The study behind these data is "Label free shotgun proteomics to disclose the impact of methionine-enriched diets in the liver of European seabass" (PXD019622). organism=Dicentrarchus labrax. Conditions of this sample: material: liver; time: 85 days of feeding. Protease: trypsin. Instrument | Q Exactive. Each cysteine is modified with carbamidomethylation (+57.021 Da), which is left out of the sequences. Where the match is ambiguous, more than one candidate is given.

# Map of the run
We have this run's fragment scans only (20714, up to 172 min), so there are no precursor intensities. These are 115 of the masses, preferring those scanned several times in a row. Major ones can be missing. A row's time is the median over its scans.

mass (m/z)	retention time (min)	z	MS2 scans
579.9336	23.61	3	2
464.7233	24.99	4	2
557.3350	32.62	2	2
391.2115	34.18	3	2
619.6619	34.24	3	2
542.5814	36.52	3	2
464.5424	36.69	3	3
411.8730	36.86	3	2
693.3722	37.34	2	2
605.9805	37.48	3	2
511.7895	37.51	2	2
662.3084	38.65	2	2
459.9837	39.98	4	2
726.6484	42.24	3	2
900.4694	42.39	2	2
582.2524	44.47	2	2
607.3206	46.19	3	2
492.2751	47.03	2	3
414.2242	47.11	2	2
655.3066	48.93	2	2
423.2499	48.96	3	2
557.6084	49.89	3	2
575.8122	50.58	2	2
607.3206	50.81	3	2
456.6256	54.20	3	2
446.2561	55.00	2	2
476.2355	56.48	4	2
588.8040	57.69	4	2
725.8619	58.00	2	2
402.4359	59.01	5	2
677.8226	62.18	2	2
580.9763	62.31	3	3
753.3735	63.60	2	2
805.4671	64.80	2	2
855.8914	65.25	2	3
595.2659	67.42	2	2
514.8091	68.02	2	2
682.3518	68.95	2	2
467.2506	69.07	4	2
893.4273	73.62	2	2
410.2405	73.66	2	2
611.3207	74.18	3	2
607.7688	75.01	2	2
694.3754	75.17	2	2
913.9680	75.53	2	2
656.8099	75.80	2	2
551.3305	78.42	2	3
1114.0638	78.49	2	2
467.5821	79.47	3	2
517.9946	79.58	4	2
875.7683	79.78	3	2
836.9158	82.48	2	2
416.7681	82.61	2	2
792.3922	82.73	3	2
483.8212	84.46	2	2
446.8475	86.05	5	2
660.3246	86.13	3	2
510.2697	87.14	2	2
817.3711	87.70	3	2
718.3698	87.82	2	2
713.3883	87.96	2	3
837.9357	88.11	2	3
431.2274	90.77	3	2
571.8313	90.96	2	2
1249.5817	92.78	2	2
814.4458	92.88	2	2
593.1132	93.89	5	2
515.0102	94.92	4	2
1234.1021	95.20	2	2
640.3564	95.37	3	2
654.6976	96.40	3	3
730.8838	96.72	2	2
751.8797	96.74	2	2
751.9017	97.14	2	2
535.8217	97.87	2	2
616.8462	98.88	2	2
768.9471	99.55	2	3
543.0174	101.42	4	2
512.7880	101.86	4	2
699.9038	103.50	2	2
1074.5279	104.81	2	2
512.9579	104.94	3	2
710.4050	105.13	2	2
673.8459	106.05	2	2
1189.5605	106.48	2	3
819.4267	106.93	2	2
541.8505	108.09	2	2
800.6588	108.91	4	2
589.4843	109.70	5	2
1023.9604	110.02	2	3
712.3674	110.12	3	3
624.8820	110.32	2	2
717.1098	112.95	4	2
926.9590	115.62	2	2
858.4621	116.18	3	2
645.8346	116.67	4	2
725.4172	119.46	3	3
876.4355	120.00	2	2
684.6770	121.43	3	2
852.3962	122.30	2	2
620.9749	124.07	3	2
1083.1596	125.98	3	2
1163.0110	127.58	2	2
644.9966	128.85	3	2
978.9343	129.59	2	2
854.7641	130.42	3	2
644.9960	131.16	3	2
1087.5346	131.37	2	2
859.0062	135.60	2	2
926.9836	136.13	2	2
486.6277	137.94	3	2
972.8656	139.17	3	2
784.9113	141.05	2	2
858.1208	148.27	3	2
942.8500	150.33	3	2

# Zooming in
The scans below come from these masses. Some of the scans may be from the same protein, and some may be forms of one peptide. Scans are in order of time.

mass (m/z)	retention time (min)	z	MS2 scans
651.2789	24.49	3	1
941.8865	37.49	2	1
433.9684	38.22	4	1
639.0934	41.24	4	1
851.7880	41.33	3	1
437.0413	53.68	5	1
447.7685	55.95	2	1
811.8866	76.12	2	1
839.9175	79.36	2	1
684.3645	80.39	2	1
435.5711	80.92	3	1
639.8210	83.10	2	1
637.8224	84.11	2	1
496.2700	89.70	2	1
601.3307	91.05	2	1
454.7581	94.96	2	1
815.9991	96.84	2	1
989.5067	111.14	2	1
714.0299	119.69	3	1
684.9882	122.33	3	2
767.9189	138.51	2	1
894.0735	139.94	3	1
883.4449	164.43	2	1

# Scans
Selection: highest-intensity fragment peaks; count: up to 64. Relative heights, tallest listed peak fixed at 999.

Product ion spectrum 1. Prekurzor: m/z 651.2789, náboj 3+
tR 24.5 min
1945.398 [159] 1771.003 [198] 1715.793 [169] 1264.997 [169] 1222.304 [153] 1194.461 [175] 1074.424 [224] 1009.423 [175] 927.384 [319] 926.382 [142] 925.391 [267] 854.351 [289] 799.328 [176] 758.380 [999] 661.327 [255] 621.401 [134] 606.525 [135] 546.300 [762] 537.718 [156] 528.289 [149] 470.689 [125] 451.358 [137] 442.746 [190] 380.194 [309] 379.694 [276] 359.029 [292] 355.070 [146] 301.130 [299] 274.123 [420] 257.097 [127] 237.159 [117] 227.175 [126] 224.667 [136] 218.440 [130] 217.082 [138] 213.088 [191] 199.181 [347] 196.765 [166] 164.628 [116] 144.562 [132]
Candidates:
#1 ICYHMGSETDPDQRDK [90%]
From: Peroxisomal sarcosine oxidase (pipox, A0A8C4E2U3)
Peak labels:
274.123 b2
379.694 y6++
528.289 y4-H2O
546.300 y4
661.327 y5
758.380 y6
1194.461 b10

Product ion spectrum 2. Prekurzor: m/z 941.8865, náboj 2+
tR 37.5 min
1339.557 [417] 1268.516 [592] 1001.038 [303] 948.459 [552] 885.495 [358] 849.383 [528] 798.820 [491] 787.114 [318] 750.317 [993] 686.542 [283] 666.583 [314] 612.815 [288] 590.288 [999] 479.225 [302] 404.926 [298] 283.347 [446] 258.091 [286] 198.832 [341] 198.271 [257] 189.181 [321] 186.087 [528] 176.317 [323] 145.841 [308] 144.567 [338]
Candidates:
#1 GQTPCACCVVCPSSGSR [99%]
From: Carbohydrate kinase PfkB domain-containing protein (khk, A0A8P4FYJ3)
Peak labels:
186.087 b2
258.091 int(PC)
590.288 y6
750.317 y7
798.820 y14++
849.383 y8
948.459 y9
1268.516 y11
1339.557 y12

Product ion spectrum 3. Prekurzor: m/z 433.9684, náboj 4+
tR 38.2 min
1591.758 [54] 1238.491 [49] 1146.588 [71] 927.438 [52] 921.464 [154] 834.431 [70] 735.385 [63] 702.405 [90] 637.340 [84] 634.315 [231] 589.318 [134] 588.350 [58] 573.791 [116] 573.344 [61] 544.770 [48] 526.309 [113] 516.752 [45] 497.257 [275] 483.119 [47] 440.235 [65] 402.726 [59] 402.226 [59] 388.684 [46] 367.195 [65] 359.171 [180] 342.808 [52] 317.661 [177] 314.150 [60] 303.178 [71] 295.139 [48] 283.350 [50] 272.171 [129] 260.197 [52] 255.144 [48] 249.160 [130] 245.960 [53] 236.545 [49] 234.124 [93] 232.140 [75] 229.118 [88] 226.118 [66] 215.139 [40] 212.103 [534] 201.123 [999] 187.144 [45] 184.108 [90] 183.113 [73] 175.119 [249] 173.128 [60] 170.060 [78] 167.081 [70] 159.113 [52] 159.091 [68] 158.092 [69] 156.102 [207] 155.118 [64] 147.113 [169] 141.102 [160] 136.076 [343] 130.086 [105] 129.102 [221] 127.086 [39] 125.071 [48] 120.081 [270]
Candidates:
#1 DIPNFPQSTVHGHAGR [99%]
From: Purine nucleoside phosphorylase (A0A8C4HG48)
Peak labels:
120.081 imm F
158.092 y1-NH3
175.119 y1
184.108 int(PN-CO)
201.123 a2
212.103 int(PN)
226.118 int(PQ)
229.118 b2
232.140 y2
303.178 y3
317.661 y6++
359.171 int(PNF)
367.195 y7++
440.235 y4
497.257 y5
516.752 y10-NH3++
573.791 y11++
634.315 y6
834.431 y8
921.464 y9

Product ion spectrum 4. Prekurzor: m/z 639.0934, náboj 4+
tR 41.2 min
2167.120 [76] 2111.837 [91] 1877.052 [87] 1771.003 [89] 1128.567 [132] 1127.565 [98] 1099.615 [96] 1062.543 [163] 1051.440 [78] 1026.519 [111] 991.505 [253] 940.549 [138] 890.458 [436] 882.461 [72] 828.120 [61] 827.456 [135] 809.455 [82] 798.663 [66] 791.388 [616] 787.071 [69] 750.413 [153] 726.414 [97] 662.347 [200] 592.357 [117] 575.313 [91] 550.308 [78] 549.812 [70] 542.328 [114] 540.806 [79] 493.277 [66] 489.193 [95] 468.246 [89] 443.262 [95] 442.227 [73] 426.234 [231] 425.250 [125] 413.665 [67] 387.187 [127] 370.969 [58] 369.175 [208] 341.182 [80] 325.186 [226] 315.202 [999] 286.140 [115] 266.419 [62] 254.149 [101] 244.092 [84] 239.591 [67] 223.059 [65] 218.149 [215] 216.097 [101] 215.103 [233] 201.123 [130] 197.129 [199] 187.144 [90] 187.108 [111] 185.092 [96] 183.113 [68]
Candidates:
#1 KKPSEGVTLTGISQTGSDQPVQPAK [90%]
From: Protein kinase C and casein kinase substrate in neurons 2 (pacsin2, A0A8C4ISG3)
Peak labels:
201.123 y2-NH3
218.149 y2
315.202 y3
325.186 int(QPV)
425.250 y4-H2O
426.234 y4-NH3
442.227 int(KPSE)
443.262 y4
493.277 int(PVQPA)
540.806 b11-H2O++
542.328 y5
549.812 b11++
726.414 b7
750.413 y7-NH3
809.455 b8-H2O
827.456 b8
882.461 y8
940.549 b9
1026.519 y10
1127.565 y11
1128.567 y11 iso1
Further peaks fit a co-eluting peptide: VDATVESEVATR, 2+, precursor 638.82. Ions: b2 215.103, b3 286.140, b4 387.187, y5 575.313, y6 662.347, y7 791.388, y8 890.458, y9 991.505, y10 1062.543

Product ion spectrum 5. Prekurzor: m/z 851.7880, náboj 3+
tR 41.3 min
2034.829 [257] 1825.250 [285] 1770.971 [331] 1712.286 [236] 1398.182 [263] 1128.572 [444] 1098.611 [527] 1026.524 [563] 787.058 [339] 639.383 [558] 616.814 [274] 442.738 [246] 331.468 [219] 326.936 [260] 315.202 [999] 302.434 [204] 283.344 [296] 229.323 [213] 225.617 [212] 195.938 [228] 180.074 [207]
Candidates:
#1 KKPSEGVTLTGISQTGSDQPVQPAK [60%]
From: Protein kinase C and casein kinase substrate in neurons 2 (pacsin2, A0A8C4ISG3), if the peptide is right
Peak labels:
315.202 y3
639.383 y6
1026.524 y10
1098.611 b11

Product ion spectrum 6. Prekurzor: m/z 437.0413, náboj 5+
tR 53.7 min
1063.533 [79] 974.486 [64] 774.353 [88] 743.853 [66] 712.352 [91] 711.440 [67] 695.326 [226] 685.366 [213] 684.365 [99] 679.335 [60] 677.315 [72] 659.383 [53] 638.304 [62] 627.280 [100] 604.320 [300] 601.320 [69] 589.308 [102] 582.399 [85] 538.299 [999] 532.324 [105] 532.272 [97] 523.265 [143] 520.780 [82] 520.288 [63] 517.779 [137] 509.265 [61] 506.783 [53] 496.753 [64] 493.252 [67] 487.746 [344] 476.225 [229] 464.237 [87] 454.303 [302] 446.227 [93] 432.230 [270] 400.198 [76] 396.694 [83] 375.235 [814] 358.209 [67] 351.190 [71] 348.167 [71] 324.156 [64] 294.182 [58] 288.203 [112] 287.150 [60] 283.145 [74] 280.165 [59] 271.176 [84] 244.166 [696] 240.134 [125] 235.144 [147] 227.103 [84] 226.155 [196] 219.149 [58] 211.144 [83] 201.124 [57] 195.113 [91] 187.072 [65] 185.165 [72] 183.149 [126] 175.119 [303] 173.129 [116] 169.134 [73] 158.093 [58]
Candidates:
#1 IFRGDKPPELGEMEKPLPK [90%]
From: Membrane-associated progesterone receptor component 1 (pgrmc1, A0A8P4KEQ8)
Peak labels:
226.155 y2-H2O
244.166 y2
454.303 y4
520.780 b9++
582.399 y5
589.308 b5
684.365 y12++
711.440 y6

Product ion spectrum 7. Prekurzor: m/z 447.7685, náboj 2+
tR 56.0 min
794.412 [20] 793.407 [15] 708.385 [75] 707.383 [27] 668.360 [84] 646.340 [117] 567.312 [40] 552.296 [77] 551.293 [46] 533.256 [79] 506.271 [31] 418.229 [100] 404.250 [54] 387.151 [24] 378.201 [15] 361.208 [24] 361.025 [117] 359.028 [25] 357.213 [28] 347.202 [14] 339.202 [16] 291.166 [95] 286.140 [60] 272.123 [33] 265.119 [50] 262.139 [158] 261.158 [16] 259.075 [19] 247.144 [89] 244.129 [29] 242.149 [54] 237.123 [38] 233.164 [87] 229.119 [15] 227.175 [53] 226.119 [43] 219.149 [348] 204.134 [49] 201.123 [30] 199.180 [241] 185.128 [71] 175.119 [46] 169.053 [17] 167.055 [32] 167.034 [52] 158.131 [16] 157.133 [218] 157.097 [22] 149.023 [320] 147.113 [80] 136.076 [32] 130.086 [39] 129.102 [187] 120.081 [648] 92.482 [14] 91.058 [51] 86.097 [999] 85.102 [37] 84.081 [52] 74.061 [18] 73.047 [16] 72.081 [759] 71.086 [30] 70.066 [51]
Candidates:
#1 LLTYLSGK [99%]
From: Acyl-CoA dehydrogenase family member 11 (ACAD11, E6ZIY7)
Peak labels:
74.061 imm T
84.081 imm K-NH3
86.097 imm L/I
129.102 y1-H2O
130.086 y1-NH3
136.076 imm Y
147.113 y1
199.180 a2
204.134 y2
227.175 b2
291.166 y3
378.201 int(LTY)
404.250 y4
567.312 y5
668.360 y6
Further peaks fit a co-eluting peptide: VFLDGVDK, 2+, precursor 446.74. Ions: b2 247.144, y2 262.139, y3 361.208, y4 418.229, y5 533.256, y6 646.340, y7 793.407

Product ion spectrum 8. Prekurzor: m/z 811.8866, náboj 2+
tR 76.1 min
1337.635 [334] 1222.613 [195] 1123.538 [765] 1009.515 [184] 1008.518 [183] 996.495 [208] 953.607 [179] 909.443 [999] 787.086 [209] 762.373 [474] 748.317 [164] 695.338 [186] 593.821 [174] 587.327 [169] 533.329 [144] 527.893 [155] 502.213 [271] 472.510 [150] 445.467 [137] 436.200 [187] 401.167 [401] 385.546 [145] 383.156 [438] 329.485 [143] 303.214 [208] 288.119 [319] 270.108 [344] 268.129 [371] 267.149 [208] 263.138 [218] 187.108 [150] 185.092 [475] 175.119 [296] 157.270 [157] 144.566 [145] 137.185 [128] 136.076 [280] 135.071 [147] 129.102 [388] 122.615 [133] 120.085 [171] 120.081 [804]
Candidates:
#1 (ac)-AATDVDVFSNEEKR [99%]
From: Septin (A0A8P4KTQ7)
Peak labels:
120.081 imm F
175.119 y1
185.092 b2
268.129 b3-H2O
270.108 int(ATD-H2O)
288.119 int(ATD)
303.214 y2
383.156 b4-H2O
401.167 b4
762.373 y6
909.443 y7
1008.518 y8
1009.515 y8 iso1
1123.538 y9
1222.613 y10
1337.635 y11

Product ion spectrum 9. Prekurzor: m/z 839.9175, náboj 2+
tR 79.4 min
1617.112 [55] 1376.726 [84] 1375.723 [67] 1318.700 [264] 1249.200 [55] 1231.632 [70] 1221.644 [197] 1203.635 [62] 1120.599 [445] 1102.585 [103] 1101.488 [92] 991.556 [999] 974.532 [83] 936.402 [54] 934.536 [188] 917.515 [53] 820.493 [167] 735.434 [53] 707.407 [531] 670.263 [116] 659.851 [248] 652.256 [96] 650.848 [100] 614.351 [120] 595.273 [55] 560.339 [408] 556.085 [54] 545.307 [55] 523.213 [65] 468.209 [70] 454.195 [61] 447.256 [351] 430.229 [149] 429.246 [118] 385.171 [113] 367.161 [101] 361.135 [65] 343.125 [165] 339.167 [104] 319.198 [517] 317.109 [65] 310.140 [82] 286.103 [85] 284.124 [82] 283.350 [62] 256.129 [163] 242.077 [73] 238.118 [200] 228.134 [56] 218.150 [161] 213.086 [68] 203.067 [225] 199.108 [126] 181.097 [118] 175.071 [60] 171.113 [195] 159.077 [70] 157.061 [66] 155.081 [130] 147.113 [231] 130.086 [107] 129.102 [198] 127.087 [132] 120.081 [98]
Candidates:
#1 SDTGPTEGNLFLQTAK [99%]
From: Acyl-CoA dehydrogenase family member 11 (ACAD11, E6ZIY7)
Peak labels:
120.081 imm F
127.087 int(GP-CO)
129.102 y1-H2O
130.086 y1-NH3
147.113 y1
155.081 int(GP)
159.077 int(TG)
171.113 int(PT-CO)
175.071 a2
181.097 int(PT-H2O)
199.108 int(PT)
203.067 b2
218.150 y2
228.134 int(NL)
238.118 int(TGP-H2O)
256.129 int(TGP)
286.103 b3-H2O
319.198 y3
343.125 b4-H2O
361.135 b4
385.171 int(GPTE)
429.246 y4-H2O
430.229 y4-NH3
447.256 y4
560.339 y5
650.848 y12-H2O++
659.851 y12++
670.263 b7-H2O
707.407 y6
820.493 y7
917.515 y8-NH3
934.536 y8
974.532 y9-NH3
991.556 y9
1101.488 b11-H2O
1102.585 y10-H2O
1120.599 y10
1203.635 y11-H2O
1221.644 y11
1318.700 y12
1375.723 y13
1376.726 y13 iso1

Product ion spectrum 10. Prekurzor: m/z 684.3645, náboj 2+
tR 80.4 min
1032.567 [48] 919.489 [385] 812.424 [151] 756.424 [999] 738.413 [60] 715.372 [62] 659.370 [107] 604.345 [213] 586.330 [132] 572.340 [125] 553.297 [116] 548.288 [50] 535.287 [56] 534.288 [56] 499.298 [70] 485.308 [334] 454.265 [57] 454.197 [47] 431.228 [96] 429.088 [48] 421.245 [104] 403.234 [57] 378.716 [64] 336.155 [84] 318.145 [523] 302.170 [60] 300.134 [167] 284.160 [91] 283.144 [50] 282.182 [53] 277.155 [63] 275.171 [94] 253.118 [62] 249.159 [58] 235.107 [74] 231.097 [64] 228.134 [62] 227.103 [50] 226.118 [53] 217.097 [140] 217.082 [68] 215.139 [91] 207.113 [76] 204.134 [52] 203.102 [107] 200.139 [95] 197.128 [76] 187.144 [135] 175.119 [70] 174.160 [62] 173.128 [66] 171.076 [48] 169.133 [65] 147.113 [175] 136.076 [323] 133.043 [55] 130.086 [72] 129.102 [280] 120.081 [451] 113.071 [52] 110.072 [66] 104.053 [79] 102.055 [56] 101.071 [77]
Candidates:
#1 FSTLYPSSPLAGK [99%]
From: Terpene cyclase/mutase family member (lss, A0A8C4I6W1)
Peak labels:
120.081 imm F
129.102 y1-H2O
130.086 y1-NH3
136.076 imm Y
147.113 y1
187.144 int(TL-CO)
197.128 int(TL-H2O)
204.134 y2
207.113 a2
215.139 int(TL)
217.097 b2-H2O
235.107 b2
249.159 int(LY-CO)
275.171 y3
277.155 int(LY)
282.182 int(PLA)
284.160 int(STL-H2O)
302.170 int(STL)
318.145 b3-H2O
336.155 b3
378.716 y8++
431.228 b4-H2O
485.308 y5
553.297 int(PSSPLA)
572.340 y6
659.370 y7
738.413 y8-H2O
756.424 y8
919.489 y9
1032.567 y10

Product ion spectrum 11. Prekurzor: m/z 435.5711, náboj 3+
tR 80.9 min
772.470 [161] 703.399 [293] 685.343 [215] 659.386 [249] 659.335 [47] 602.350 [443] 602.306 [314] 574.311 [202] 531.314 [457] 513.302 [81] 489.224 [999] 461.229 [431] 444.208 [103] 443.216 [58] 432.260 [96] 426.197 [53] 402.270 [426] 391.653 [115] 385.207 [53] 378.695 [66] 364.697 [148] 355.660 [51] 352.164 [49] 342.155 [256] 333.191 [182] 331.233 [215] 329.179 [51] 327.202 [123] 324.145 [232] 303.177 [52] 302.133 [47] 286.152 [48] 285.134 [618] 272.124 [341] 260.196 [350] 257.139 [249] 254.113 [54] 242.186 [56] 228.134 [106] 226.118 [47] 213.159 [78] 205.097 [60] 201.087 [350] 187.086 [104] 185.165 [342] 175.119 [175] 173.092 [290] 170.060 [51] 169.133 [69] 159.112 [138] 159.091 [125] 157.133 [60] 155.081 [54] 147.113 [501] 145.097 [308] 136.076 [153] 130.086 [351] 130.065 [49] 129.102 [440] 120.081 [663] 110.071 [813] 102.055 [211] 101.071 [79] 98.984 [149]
Candidates:
#1 HFGFLTAEAALK [99%]
From: Carbohydrate kinase PfkB domain-containing protein (khk, A0A8P4FYJ3)
Peak labels:
102.055 imm E
110.071 imm H
120.081 imm F
129.102 y1-H2O
130.086 y1-NH3
145.097 int(TA-CO)
147.113 y1
155.081 int(TA-H2O)
173.092 int(TA)
201.087 int(AE)
205.097 int(FG)
242.186 y2-H2O
254.113 int(AEA-H2O)
257.139 a2
260.196 y2
272.124 int(AEA)
285.134 b2
302.133 int(TAE)
324.145 b3-H2O
331.233 y3
342.155 b3
352.164 int(FGF)
378.695 b7-H2O++
385.207 int(EAAL)
402.270 y4
443.216 b8-H2O++
461.229 a4
489.224 b4
513.302 y5-H2O
531.314 y5
574.311 a5
602.306 b5
602.350 y6
685.343 b6-H2O
703.399 y7
Further peaks fit a co-eluting peptide: VLNIVWK, 2+, precursor 436.27. Ions: b2 213.159, b3 327.202, y2 333.191, y3 432.260, y5 659.386, y6 772.470

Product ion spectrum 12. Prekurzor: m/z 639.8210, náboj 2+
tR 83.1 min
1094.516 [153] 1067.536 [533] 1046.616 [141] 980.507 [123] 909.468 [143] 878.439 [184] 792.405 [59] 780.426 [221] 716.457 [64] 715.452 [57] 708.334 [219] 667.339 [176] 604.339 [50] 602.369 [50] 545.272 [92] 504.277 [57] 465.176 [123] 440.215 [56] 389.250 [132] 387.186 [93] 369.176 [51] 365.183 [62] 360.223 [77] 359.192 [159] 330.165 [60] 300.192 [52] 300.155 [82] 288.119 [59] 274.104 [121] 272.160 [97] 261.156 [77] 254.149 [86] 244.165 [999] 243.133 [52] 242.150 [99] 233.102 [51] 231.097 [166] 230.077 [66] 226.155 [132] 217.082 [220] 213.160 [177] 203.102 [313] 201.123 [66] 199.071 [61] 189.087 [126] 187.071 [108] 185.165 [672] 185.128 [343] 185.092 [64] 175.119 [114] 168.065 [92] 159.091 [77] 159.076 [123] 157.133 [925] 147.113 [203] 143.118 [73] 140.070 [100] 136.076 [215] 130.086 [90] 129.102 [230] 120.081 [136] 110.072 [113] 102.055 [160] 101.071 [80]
Candidates:
#1 ALSEGIYWDPK [99%]
From: Carotenoid-cleaving dioxygenase, mitochondrial (A0A8C4GE29)
Peak labels:
102.055 imm E
129.102 y1-H2O
130.086 y1-NH3
136.076 imm Y
147.113 y1
157.133 a2
159.091 imm W
185.128 b2
226.155 y2-H2O
244.165 y2
254.149 b3-H2O
272.160 b3
274.104 int(SEG)
300.155 int(EGI)
330.165 int(LSE)
359.192 y3
387.186 int(LSEG)
440.215 b5-H2O
465.176 int(YWD)
545.272 y4
708.334 y5
878.439 y7
1094.516 y9
Further peaks fit a co-eluting peptide: VISAEIYDTIR, 2+, precursor 640.35. Ions: y1 175.119, b2 213.160, b3 300.192, y3 389.250, y4 504.277, y5 667.339, y6 780.426, y7 909.468, y8 980.507, y9 1067.536

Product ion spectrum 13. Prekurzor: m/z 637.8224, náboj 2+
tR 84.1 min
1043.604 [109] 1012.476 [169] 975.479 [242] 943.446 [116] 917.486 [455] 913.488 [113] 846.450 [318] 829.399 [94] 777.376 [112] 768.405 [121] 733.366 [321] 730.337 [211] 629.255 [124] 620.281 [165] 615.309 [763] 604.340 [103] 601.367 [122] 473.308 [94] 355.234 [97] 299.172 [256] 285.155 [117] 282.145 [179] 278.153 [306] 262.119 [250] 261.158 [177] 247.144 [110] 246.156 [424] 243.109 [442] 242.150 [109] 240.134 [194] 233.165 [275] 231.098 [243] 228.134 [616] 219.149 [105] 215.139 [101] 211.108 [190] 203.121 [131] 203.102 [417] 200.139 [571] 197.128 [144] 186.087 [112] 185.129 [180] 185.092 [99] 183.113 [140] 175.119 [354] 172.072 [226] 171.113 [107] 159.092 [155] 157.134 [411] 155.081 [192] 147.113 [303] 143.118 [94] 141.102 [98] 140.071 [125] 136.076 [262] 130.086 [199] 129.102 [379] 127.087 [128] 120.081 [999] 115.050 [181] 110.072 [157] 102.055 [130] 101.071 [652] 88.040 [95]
Candidates:
#1 AIFNVDPDEVR [99%]
From: Serine/threonine-protein phosphatase 6 regulatory ankyrin repeat subunit A (LOC127357562, A0A8C4HH36)
Peak labels:
88.040 imm D
102.055 imm E
120.081 imm F
157.134 a2
175.119 y1
185.129 b2
615.309 y5
730.337 y6
829.399 y7
943.446 y8

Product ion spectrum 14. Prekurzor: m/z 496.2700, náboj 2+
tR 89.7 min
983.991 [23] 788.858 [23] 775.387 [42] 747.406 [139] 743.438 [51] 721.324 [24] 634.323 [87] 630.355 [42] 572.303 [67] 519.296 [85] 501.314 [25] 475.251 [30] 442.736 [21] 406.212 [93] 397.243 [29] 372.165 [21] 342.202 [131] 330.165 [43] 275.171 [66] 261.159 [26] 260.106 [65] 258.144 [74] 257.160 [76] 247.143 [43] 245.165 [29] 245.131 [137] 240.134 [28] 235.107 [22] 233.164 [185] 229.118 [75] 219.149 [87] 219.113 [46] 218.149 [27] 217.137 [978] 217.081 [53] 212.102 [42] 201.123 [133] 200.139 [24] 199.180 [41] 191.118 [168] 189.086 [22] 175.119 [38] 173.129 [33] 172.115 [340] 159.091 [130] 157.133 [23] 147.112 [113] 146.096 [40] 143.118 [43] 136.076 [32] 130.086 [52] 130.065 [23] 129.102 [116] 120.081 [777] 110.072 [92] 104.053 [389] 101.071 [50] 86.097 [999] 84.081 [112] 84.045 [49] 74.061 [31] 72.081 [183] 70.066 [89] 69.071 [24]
Candidates:
#1 MILDIMQK [99%]
From: Insulin-like growth factor 2 mRNA binding protein 2a (igf2bp2a, A0A8C4HY24)
Peak labels:
84.045 imm Q-NH3
84.081 imm K-NH3
86.097 imm L/I
101.071 imm Q
104.053 imm M
129.102 y1-H2O
130.086 y1-NH3
147.112 y1
201.123 int(LD-CO)
217.137 a2
229.118 int(LD)
245.131 b2
257.160 y2-H2O
258.144 y2-NH3
260.106 int(MQ)
275.171 y2
342.202 int(ILD)
406.212 y3
519.296 y4
634.323 y5
747.406 y6

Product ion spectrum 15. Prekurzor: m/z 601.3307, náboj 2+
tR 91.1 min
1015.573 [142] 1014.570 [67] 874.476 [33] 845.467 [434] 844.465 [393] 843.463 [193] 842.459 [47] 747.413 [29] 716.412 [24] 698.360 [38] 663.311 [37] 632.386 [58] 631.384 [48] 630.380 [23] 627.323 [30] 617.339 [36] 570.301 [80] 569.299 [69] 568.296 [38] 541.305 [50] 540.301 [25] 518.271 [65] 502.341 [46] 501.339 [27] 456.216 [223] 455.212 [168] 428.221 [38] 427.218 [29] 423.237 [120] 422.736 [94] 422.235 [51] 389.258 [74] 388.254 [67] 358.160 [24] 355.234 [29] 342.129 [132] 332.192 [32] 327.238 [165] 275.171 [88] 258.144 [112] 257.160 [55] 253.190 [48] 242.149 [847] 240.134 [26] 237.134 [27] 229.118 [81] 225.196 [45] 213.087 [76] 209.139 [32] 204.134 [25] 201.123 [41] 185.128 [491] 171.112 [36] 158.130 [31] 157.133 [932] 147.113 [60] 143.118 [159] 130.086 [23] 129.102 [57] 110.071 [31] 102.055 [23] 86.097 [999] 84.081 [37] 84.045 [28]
Candidates:
#1 IDVSAVVWQGK [99%]
From: Carbohydrate kinase PfkB domain-containing protein (khk, A0A8P4FYJ3)
Peak labels:
84.045 imm Q-NH3
84.081 imm K-NH3
86.097 imm L/I
129.102 y1-H2O
130.086 y1-NH3
147.113 y1
201.123 a2
204.134 y2
229.118 b2
332.192 y3
518.271 y4
617.339 y5
716.412 y6
874.476 y8

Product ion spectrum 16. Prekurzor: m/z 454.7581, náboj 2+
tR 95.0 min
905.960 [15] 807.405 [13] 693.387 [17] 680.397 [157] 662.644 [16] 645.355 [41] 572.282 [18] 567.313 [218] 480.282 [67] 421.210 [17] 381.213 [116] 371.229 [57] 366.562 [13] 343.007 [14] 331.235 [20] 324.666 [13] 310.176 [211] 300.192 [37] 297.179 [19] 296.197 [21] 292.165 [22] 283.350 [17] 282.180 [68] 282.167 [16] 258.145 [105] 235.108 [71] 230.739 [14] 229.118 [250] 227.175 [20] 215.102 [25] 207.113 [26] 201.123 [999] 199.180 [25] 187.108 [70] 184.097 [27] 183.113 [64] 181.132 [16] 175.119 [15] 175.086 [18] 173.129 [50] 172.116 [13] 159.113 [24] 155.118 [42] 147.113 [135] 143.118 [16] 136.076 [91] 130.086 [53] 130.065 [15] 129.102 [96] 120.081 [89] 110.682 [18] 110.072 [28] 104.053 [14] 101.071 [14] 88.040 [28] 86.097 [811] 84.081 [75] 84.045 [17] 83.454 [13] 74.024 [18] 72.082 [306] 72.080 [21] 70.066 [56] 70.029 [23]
Candidates:
#1 DLIKEYK [35%]
From: Osteoclast stimulatory transmembrane protein (ocstamp, A0A8C4NSL4), if the peptide is right
Peak labels:
84.045 imm E-H2O
84.081 imm K-NH3
86.097 imm L/I
88.040 a1
129.102 y1-H2O
130.086 y1-NH3
136.076 imm Y
147.113 y1
199.180 int(LI-CO)
201.123 a2
227.175 int(LI)
229.118 b2
258.145 int(KE)
292.165 y2-H2O
310.176 y2
371.229 int(IKE)
421.210 y3-H2O
567.313 y4
680.397 y5

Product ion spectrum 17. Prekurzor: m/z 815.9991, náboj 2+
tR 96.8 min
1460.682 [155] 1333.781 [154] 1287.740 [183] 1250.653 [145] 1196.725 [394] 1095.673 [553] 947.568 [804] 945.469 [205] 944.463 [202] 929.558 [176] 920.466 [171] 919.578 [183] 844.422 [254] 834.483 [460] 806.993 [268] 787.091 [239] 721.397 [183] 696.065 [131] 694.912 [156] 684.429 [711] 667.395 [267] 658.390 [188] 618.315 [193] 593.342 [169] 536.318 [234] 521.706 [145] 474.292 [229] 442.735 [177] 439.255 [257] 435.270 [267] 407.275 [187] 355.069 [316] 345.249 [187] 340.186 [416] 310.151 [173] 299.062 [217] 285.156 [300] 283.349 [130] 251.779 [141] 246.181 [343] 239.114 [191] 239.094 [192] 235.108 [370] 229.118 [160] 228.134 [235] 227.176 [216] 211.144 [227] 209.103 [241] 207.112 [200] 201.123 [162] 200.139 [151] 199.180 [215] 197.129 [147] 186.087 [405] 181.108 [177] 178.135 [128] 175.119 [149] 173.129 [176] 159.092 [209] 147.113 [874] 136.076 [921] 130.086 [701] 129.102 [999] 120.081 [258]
Candidates:
#1 LLAHTGLQLPLEVVK [99%]
From: Peroxisomal sarcosine oxidase (pipox, A0A8C4E2U3)
Peak labels:
129.102 y1-H2O
130.086 y1-NH3
147.113 y1
181.108 int(AH-CO)
199.180 a2
201.123 int(EV-CO)
209.103 int(AH)
211.144 int(LP)
227.176 b2
229.118 int(EV)
239.114 int(HT)
246.181 y2
310.151 int(AHT)
340.186 int(PLE)
345.249 y3
407.275 a4
435.270 b4
439.255 int(PLEV)
474.292 y4
536.318 b5
593.342 b6
658.390 y12-H2O++
667.395 y12++
684.429 y6
806.993 p-H2O++
834.483 b8
919.578 a9
929.558 b9-H2O
947.568 b9
1095.673 y10
1196.725 y11
1333.781 y12

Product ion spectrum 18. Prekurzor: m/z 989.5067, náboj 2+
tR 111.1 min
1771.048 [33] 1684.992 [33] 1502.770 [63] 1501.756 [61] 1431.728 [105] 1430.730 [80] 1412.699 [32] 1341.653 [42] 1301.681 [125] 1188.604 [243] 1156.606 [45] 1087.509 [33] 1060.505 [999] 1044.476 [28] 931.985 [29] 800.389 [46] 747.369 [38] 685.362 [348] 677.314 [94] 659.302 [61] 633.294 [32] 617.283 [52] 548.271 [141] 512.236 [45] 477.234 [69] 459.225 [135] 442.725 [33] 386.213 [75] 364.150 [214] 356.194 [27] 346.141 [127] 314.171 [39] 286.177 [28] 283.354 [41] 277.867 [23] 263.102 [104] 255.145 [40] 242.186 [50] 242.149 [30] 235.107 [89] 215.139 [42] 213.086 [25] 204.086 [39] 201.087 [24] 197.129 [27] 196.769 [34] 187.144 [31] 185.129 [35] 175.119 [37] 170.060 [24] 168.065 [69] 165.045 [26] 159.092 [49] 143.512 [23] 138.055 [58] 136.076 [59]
Candidates:
#1 DFTLAELKPYDGLENPR [90%]
From: Membrane-associated progesterone receptor component 1 (pgrmc1, A0A8P4KEQ8)
Peak labels:
136.076 imm Y
175.119 y1
185.129 int(LA)
187.144 int(TL-CO)
197.129 int(TL-H2O)
201.087 int(AE)
215.139 int(TL)
235.107 a2
242.186 int(LK)
255.145 y2-NH3
263.102 b2
286.177 int(TLA)
314.171 int(LAE)
346.141 b3-H2O
364.150 b3
386.213 y3
459.225 b4-H2O
477.234 b4
548.271 b5
659.302 b6-H2O
677.314 b6
685.362 y6
800.389 y7
931.985 y16++
1060.505 y9
1188.604 y10
1301.681 y11
1430.730 y12
1431.728 y12 iso1
1501.756 y13
1502.770 y13 iso1

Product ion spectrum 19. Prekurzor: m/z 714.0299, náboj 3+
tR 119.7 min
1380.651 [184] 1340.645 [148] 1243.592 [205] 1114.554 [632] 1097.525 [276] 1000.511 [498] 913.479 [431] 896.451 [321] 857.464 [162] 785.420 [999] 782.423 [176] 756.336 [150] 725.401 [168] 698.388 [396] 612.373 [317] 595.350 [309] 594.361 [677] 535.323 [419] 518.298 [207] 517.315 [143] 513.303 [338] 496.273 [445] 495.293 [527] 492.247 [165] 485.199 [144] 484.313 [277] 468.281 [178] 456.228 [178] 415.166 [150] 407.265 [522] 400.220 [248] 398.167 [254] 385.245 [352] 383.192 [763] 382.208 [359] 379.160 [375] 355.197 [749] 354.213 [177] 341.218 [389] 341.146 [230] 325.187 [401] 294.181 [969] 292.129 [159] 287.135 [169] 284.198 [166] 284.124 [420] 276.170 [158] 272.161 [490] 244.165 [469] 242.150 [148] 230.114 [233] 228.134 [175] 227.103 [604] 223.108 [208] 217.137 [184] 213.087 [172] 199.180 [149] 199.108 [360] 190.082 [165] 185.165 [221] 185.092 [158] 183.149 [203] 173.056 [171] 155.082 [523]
Candidates:
#1 QTGLLVMGPENSQSYQLFK [99%]
From: Peroxisomal sarcosine oxidase (pipox, A0A8C4E2U3)
Peak labels:
155.082 int(GP)
199.108 int(PE-CO)
213.087 b2-NH3
227.103 int(PE)
230.114 b2
242.150 int(QL)
272.161 int(TGL)
276.170 y2-H2O
284.124 int(GPE)
284.198 int(GLL)
287.135 b3
292.129 int(YQ)
294.181 y2
341.146 int(PEN)
379.160 int(QSY)
382.208 b4-H2O
383.192 b4-NH3
385.245 int(TGLL)
398.167 int(GPEN)
400.220 b4
407.265 y3
415.166 int(MGPE)
492.247 y8-NH3++
495.293 b5-H2O
496.273 b5-NH3
513.303 b5
517.315 y4-H2O
518.298 y4-NH3
535.323 y4
594.361 b6-H2O
595.350 b6-NH3
612.373 b6
698.388 y5
725.401 b7-H2O
782.423 b8-H2O
785.420 y6
896.451 y7-NH3
913.479 y7
1000.511 y8
1097.525 y9-NH3
1114.554 y9
1243.592 y10
1340.645 y11
1380.651 y12-NH3

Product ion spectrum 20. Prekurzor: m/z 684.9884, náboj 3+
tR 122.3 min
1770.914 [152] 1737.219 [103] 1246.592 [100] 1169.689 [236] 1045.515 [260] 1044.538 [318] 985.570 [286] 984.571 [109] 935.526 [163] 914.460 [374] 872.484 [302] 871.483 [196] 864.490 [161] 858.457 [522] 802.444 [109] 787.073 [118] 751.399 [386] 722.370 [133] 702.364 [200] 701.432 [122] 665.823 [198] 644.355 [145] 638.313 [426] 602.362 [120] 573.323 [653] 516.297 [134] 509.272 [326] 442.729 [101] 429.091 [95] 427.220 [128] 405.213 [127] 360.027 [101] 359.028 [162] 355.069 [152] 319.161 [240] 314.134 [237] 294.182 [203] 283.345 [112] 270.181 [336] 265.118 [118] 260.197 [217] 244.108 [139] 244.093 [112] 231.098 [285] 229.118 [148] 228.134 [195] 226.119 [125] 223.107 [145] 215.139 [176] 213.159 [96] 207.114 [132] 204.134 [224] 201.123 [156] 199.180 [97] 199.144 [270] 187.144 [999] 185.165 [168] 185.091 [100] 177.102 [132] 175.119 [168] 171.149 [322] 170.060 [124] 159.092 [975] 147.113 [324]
Candidates: no reliable match

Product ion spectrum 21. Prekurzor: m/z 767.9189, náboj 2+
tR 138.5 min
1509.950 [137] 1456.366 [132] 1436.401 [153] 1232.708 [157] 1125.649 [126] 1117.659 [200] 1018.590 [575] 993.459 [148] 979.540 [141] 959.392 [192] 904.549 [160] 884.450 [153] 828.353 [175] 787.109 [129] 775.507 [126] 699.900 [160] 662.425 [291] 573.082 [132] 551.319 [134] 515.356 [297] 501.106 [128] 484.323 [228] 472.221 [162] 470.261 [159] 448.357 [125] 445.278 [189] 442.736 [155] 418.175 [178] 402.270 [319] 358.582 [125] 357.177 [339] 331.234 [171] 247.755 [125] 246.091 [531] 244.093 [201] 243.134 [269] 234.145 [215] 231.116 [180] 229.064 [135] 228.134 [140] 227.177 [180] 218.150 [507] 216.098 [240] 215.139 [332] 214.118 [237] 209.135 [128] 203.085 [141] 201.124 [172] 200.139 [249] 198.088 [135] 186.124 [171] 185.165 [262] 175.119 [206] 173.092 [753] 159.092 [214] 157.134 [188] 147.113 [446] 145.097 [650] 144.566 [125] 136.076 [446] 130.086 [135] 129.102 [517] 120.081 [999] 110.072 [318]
Candidates:
#1 TAMNVNELFLAIAK [99%]
From: a variant or close relative of small monomeric GTPase (RAB5C, E6ZHD9)
Peak labels:
120.081 imm F
129.102 y1-H2O
130.086 y1-NH3
145.097 a2
147.113 y1
173.092 b2
200.139 y2-H2O
201.124 y2-NH3
218.150 y2
331.234 y3
357.177 int(NEL)
402.270 y4
418.175 b4
445.278 int(LFLA)
515.356 y5
662.425 y6
775.507 y7
904.549 y8
1018.590 y9
1117.659 y10

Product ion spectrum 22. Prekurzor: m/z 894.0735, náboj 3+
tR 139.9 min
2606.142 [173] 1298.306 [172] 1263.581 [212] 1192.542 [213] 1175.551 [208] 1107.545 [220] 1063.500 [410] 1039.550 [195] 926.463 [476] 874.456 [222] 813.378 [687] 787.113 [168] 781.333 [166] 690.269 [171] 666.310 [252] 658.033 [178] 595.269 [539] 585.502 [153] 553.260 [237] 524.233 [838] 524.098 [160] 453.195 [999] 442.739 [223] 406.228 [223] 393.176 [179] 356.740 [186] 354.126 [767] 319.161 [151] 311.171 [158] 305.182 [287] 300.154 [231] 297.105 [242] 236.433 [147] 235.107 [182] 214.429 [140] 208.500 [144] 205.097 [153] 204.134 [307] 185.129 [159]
Candidates:
#1 ALDFQDAQSYADDNSLLFMETSAK [90%]
From: a variant or close relative of small monomeric GTPase (RAB5C, E6ZHD9)
Peak labels:
185.129 b2
300.154 b3
305.182 y3
406.228 y4
666.310 y6
813.378 y7
926.463 y8
1039.550 y9

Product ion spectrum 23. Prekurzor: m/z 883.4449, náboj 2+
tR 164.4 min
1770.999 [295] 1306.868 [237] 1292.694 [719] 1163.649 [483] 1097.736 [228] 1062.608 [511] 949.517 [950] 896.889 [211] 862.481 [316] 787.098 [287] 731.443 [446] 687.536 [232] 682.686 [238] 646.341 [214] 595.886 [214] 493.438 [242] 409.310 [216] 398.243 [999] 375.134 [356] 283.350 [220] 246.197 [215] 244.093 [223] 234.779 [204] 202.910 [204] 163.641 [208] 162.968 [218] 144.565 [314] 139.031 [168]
Candidates:
#1 (ac)-M(ox)GQVAVLISSSICTNK [60%]
From: Reverse transcriptase domain-containing protein (A0A8P4GAF8), if the peptide is right
Peak labels:
375.134 b3
1292.694 y12

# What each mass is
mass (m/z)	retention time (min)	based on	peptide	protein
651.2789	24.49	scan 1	ICYHMGSETDPDQRDK	pipox
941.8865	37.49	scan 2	GQTPCACCVVCPSSGSR	khk
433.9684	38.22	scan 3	DIPNFPQSTVHGHAGR	Purine nucleoside phosphorylase (A0A8C4HG48)
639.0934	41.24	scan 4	KKPSEGVTLTGISQTGSDQPVQPAK	pacsin2
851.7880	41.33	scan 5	KKPSEGVTLTGISQTGSDQPVQPAK (uncertain)	pacsin2, if the peptide is right
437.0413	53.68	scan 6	IFRGDKPPELGEMEKPLPK	pgrmc1
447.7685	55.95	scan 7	LLTYLSGK	ACAD11
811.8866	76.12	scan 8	(ac)-AATDVDVFSNEEKR	Septin (A0A8P4KTQ7)
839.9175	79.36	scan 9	SDTGPTEGNLFLQTAK	ACAD11
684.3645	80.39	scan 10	FSTLYPSSPLAGK	lss
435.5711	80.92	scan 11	HFGFLTAEAALK	khk
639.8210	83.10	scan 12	ALSEGIYWDPK	Carotenoid-cleaving dioxygenase, mitochondrial (A0A8C4GE29)
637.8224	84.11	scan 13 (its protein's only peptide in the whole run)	AIFNVDPDEVR	Serine/threonine-protein phosphatase 6 regulatory ankyrin repeat subunit A (A0A8C4HH36) (rests on one peptide)
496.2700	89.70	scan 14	MILDIMQK	igf2bp2a
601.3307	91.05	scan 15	IDVSAVVWQGK	khk
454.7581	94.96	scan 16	DLIKEYK (only a guess)	ocstamp, if the peptide is right
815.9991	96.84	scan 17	LLAHTGLQLPLEVVK	pipox
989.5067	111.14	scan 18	DFTLAELKPYDGLENPR	pgrmc1
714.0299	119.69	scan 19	QTGLLVMGPENSQSYQLFK	pipox
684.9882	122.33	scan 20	unknown	-
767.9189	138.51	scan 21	TAMNVNELFLAIAK	a variant or close relative of RAB5C
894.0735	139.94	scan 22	ALDFQDAQSYADDNSLLFMETSAK	a variant or close relative of RAB5C
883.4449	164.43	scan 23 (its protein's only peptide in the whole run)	(ac)-M(ox)GQVAVLISSSICTNK (uncertain)	Reverse transcriptase domain-containing protein (A0A8P4GAF8), if the peptide is right (rests on one peptide)

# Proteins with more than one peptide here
- Scans 1, 17 and 19: 3 peptides of Peroxisomal sarcosine oxidase (pipox, A0A8C4E2U3). These scans cover residues 88-106, 208-222 and 271-286 of its 388 residues.
- Scans 2, 11 and 15: 3 peptides of Carbohydrate kinase PfkB domain-containing protein (khk, A0A8P4FYJ3). These scans cover residues 127-154 and 244-255 of its 350 residues.
- Scans 6 and 18: 2 peptides of Membrane-associated progesterone receptor component 1 (pgrmc1, A0A8P4KEQ8). These scans cover residues 38-56 and 61-77 of its 181 residues.
- Scans 7 and 9: 2 peptides of Acyl-CoA dehydrogenase family member 11 (ACAD11, E6ZIY7). These scans cover residues 19-26 and 370-385 of its 788 residues.
- Scans 21 and 22: 2 peptides of small monomeric GTPase (RAB5C, E6ZHD9) or of its close relatives.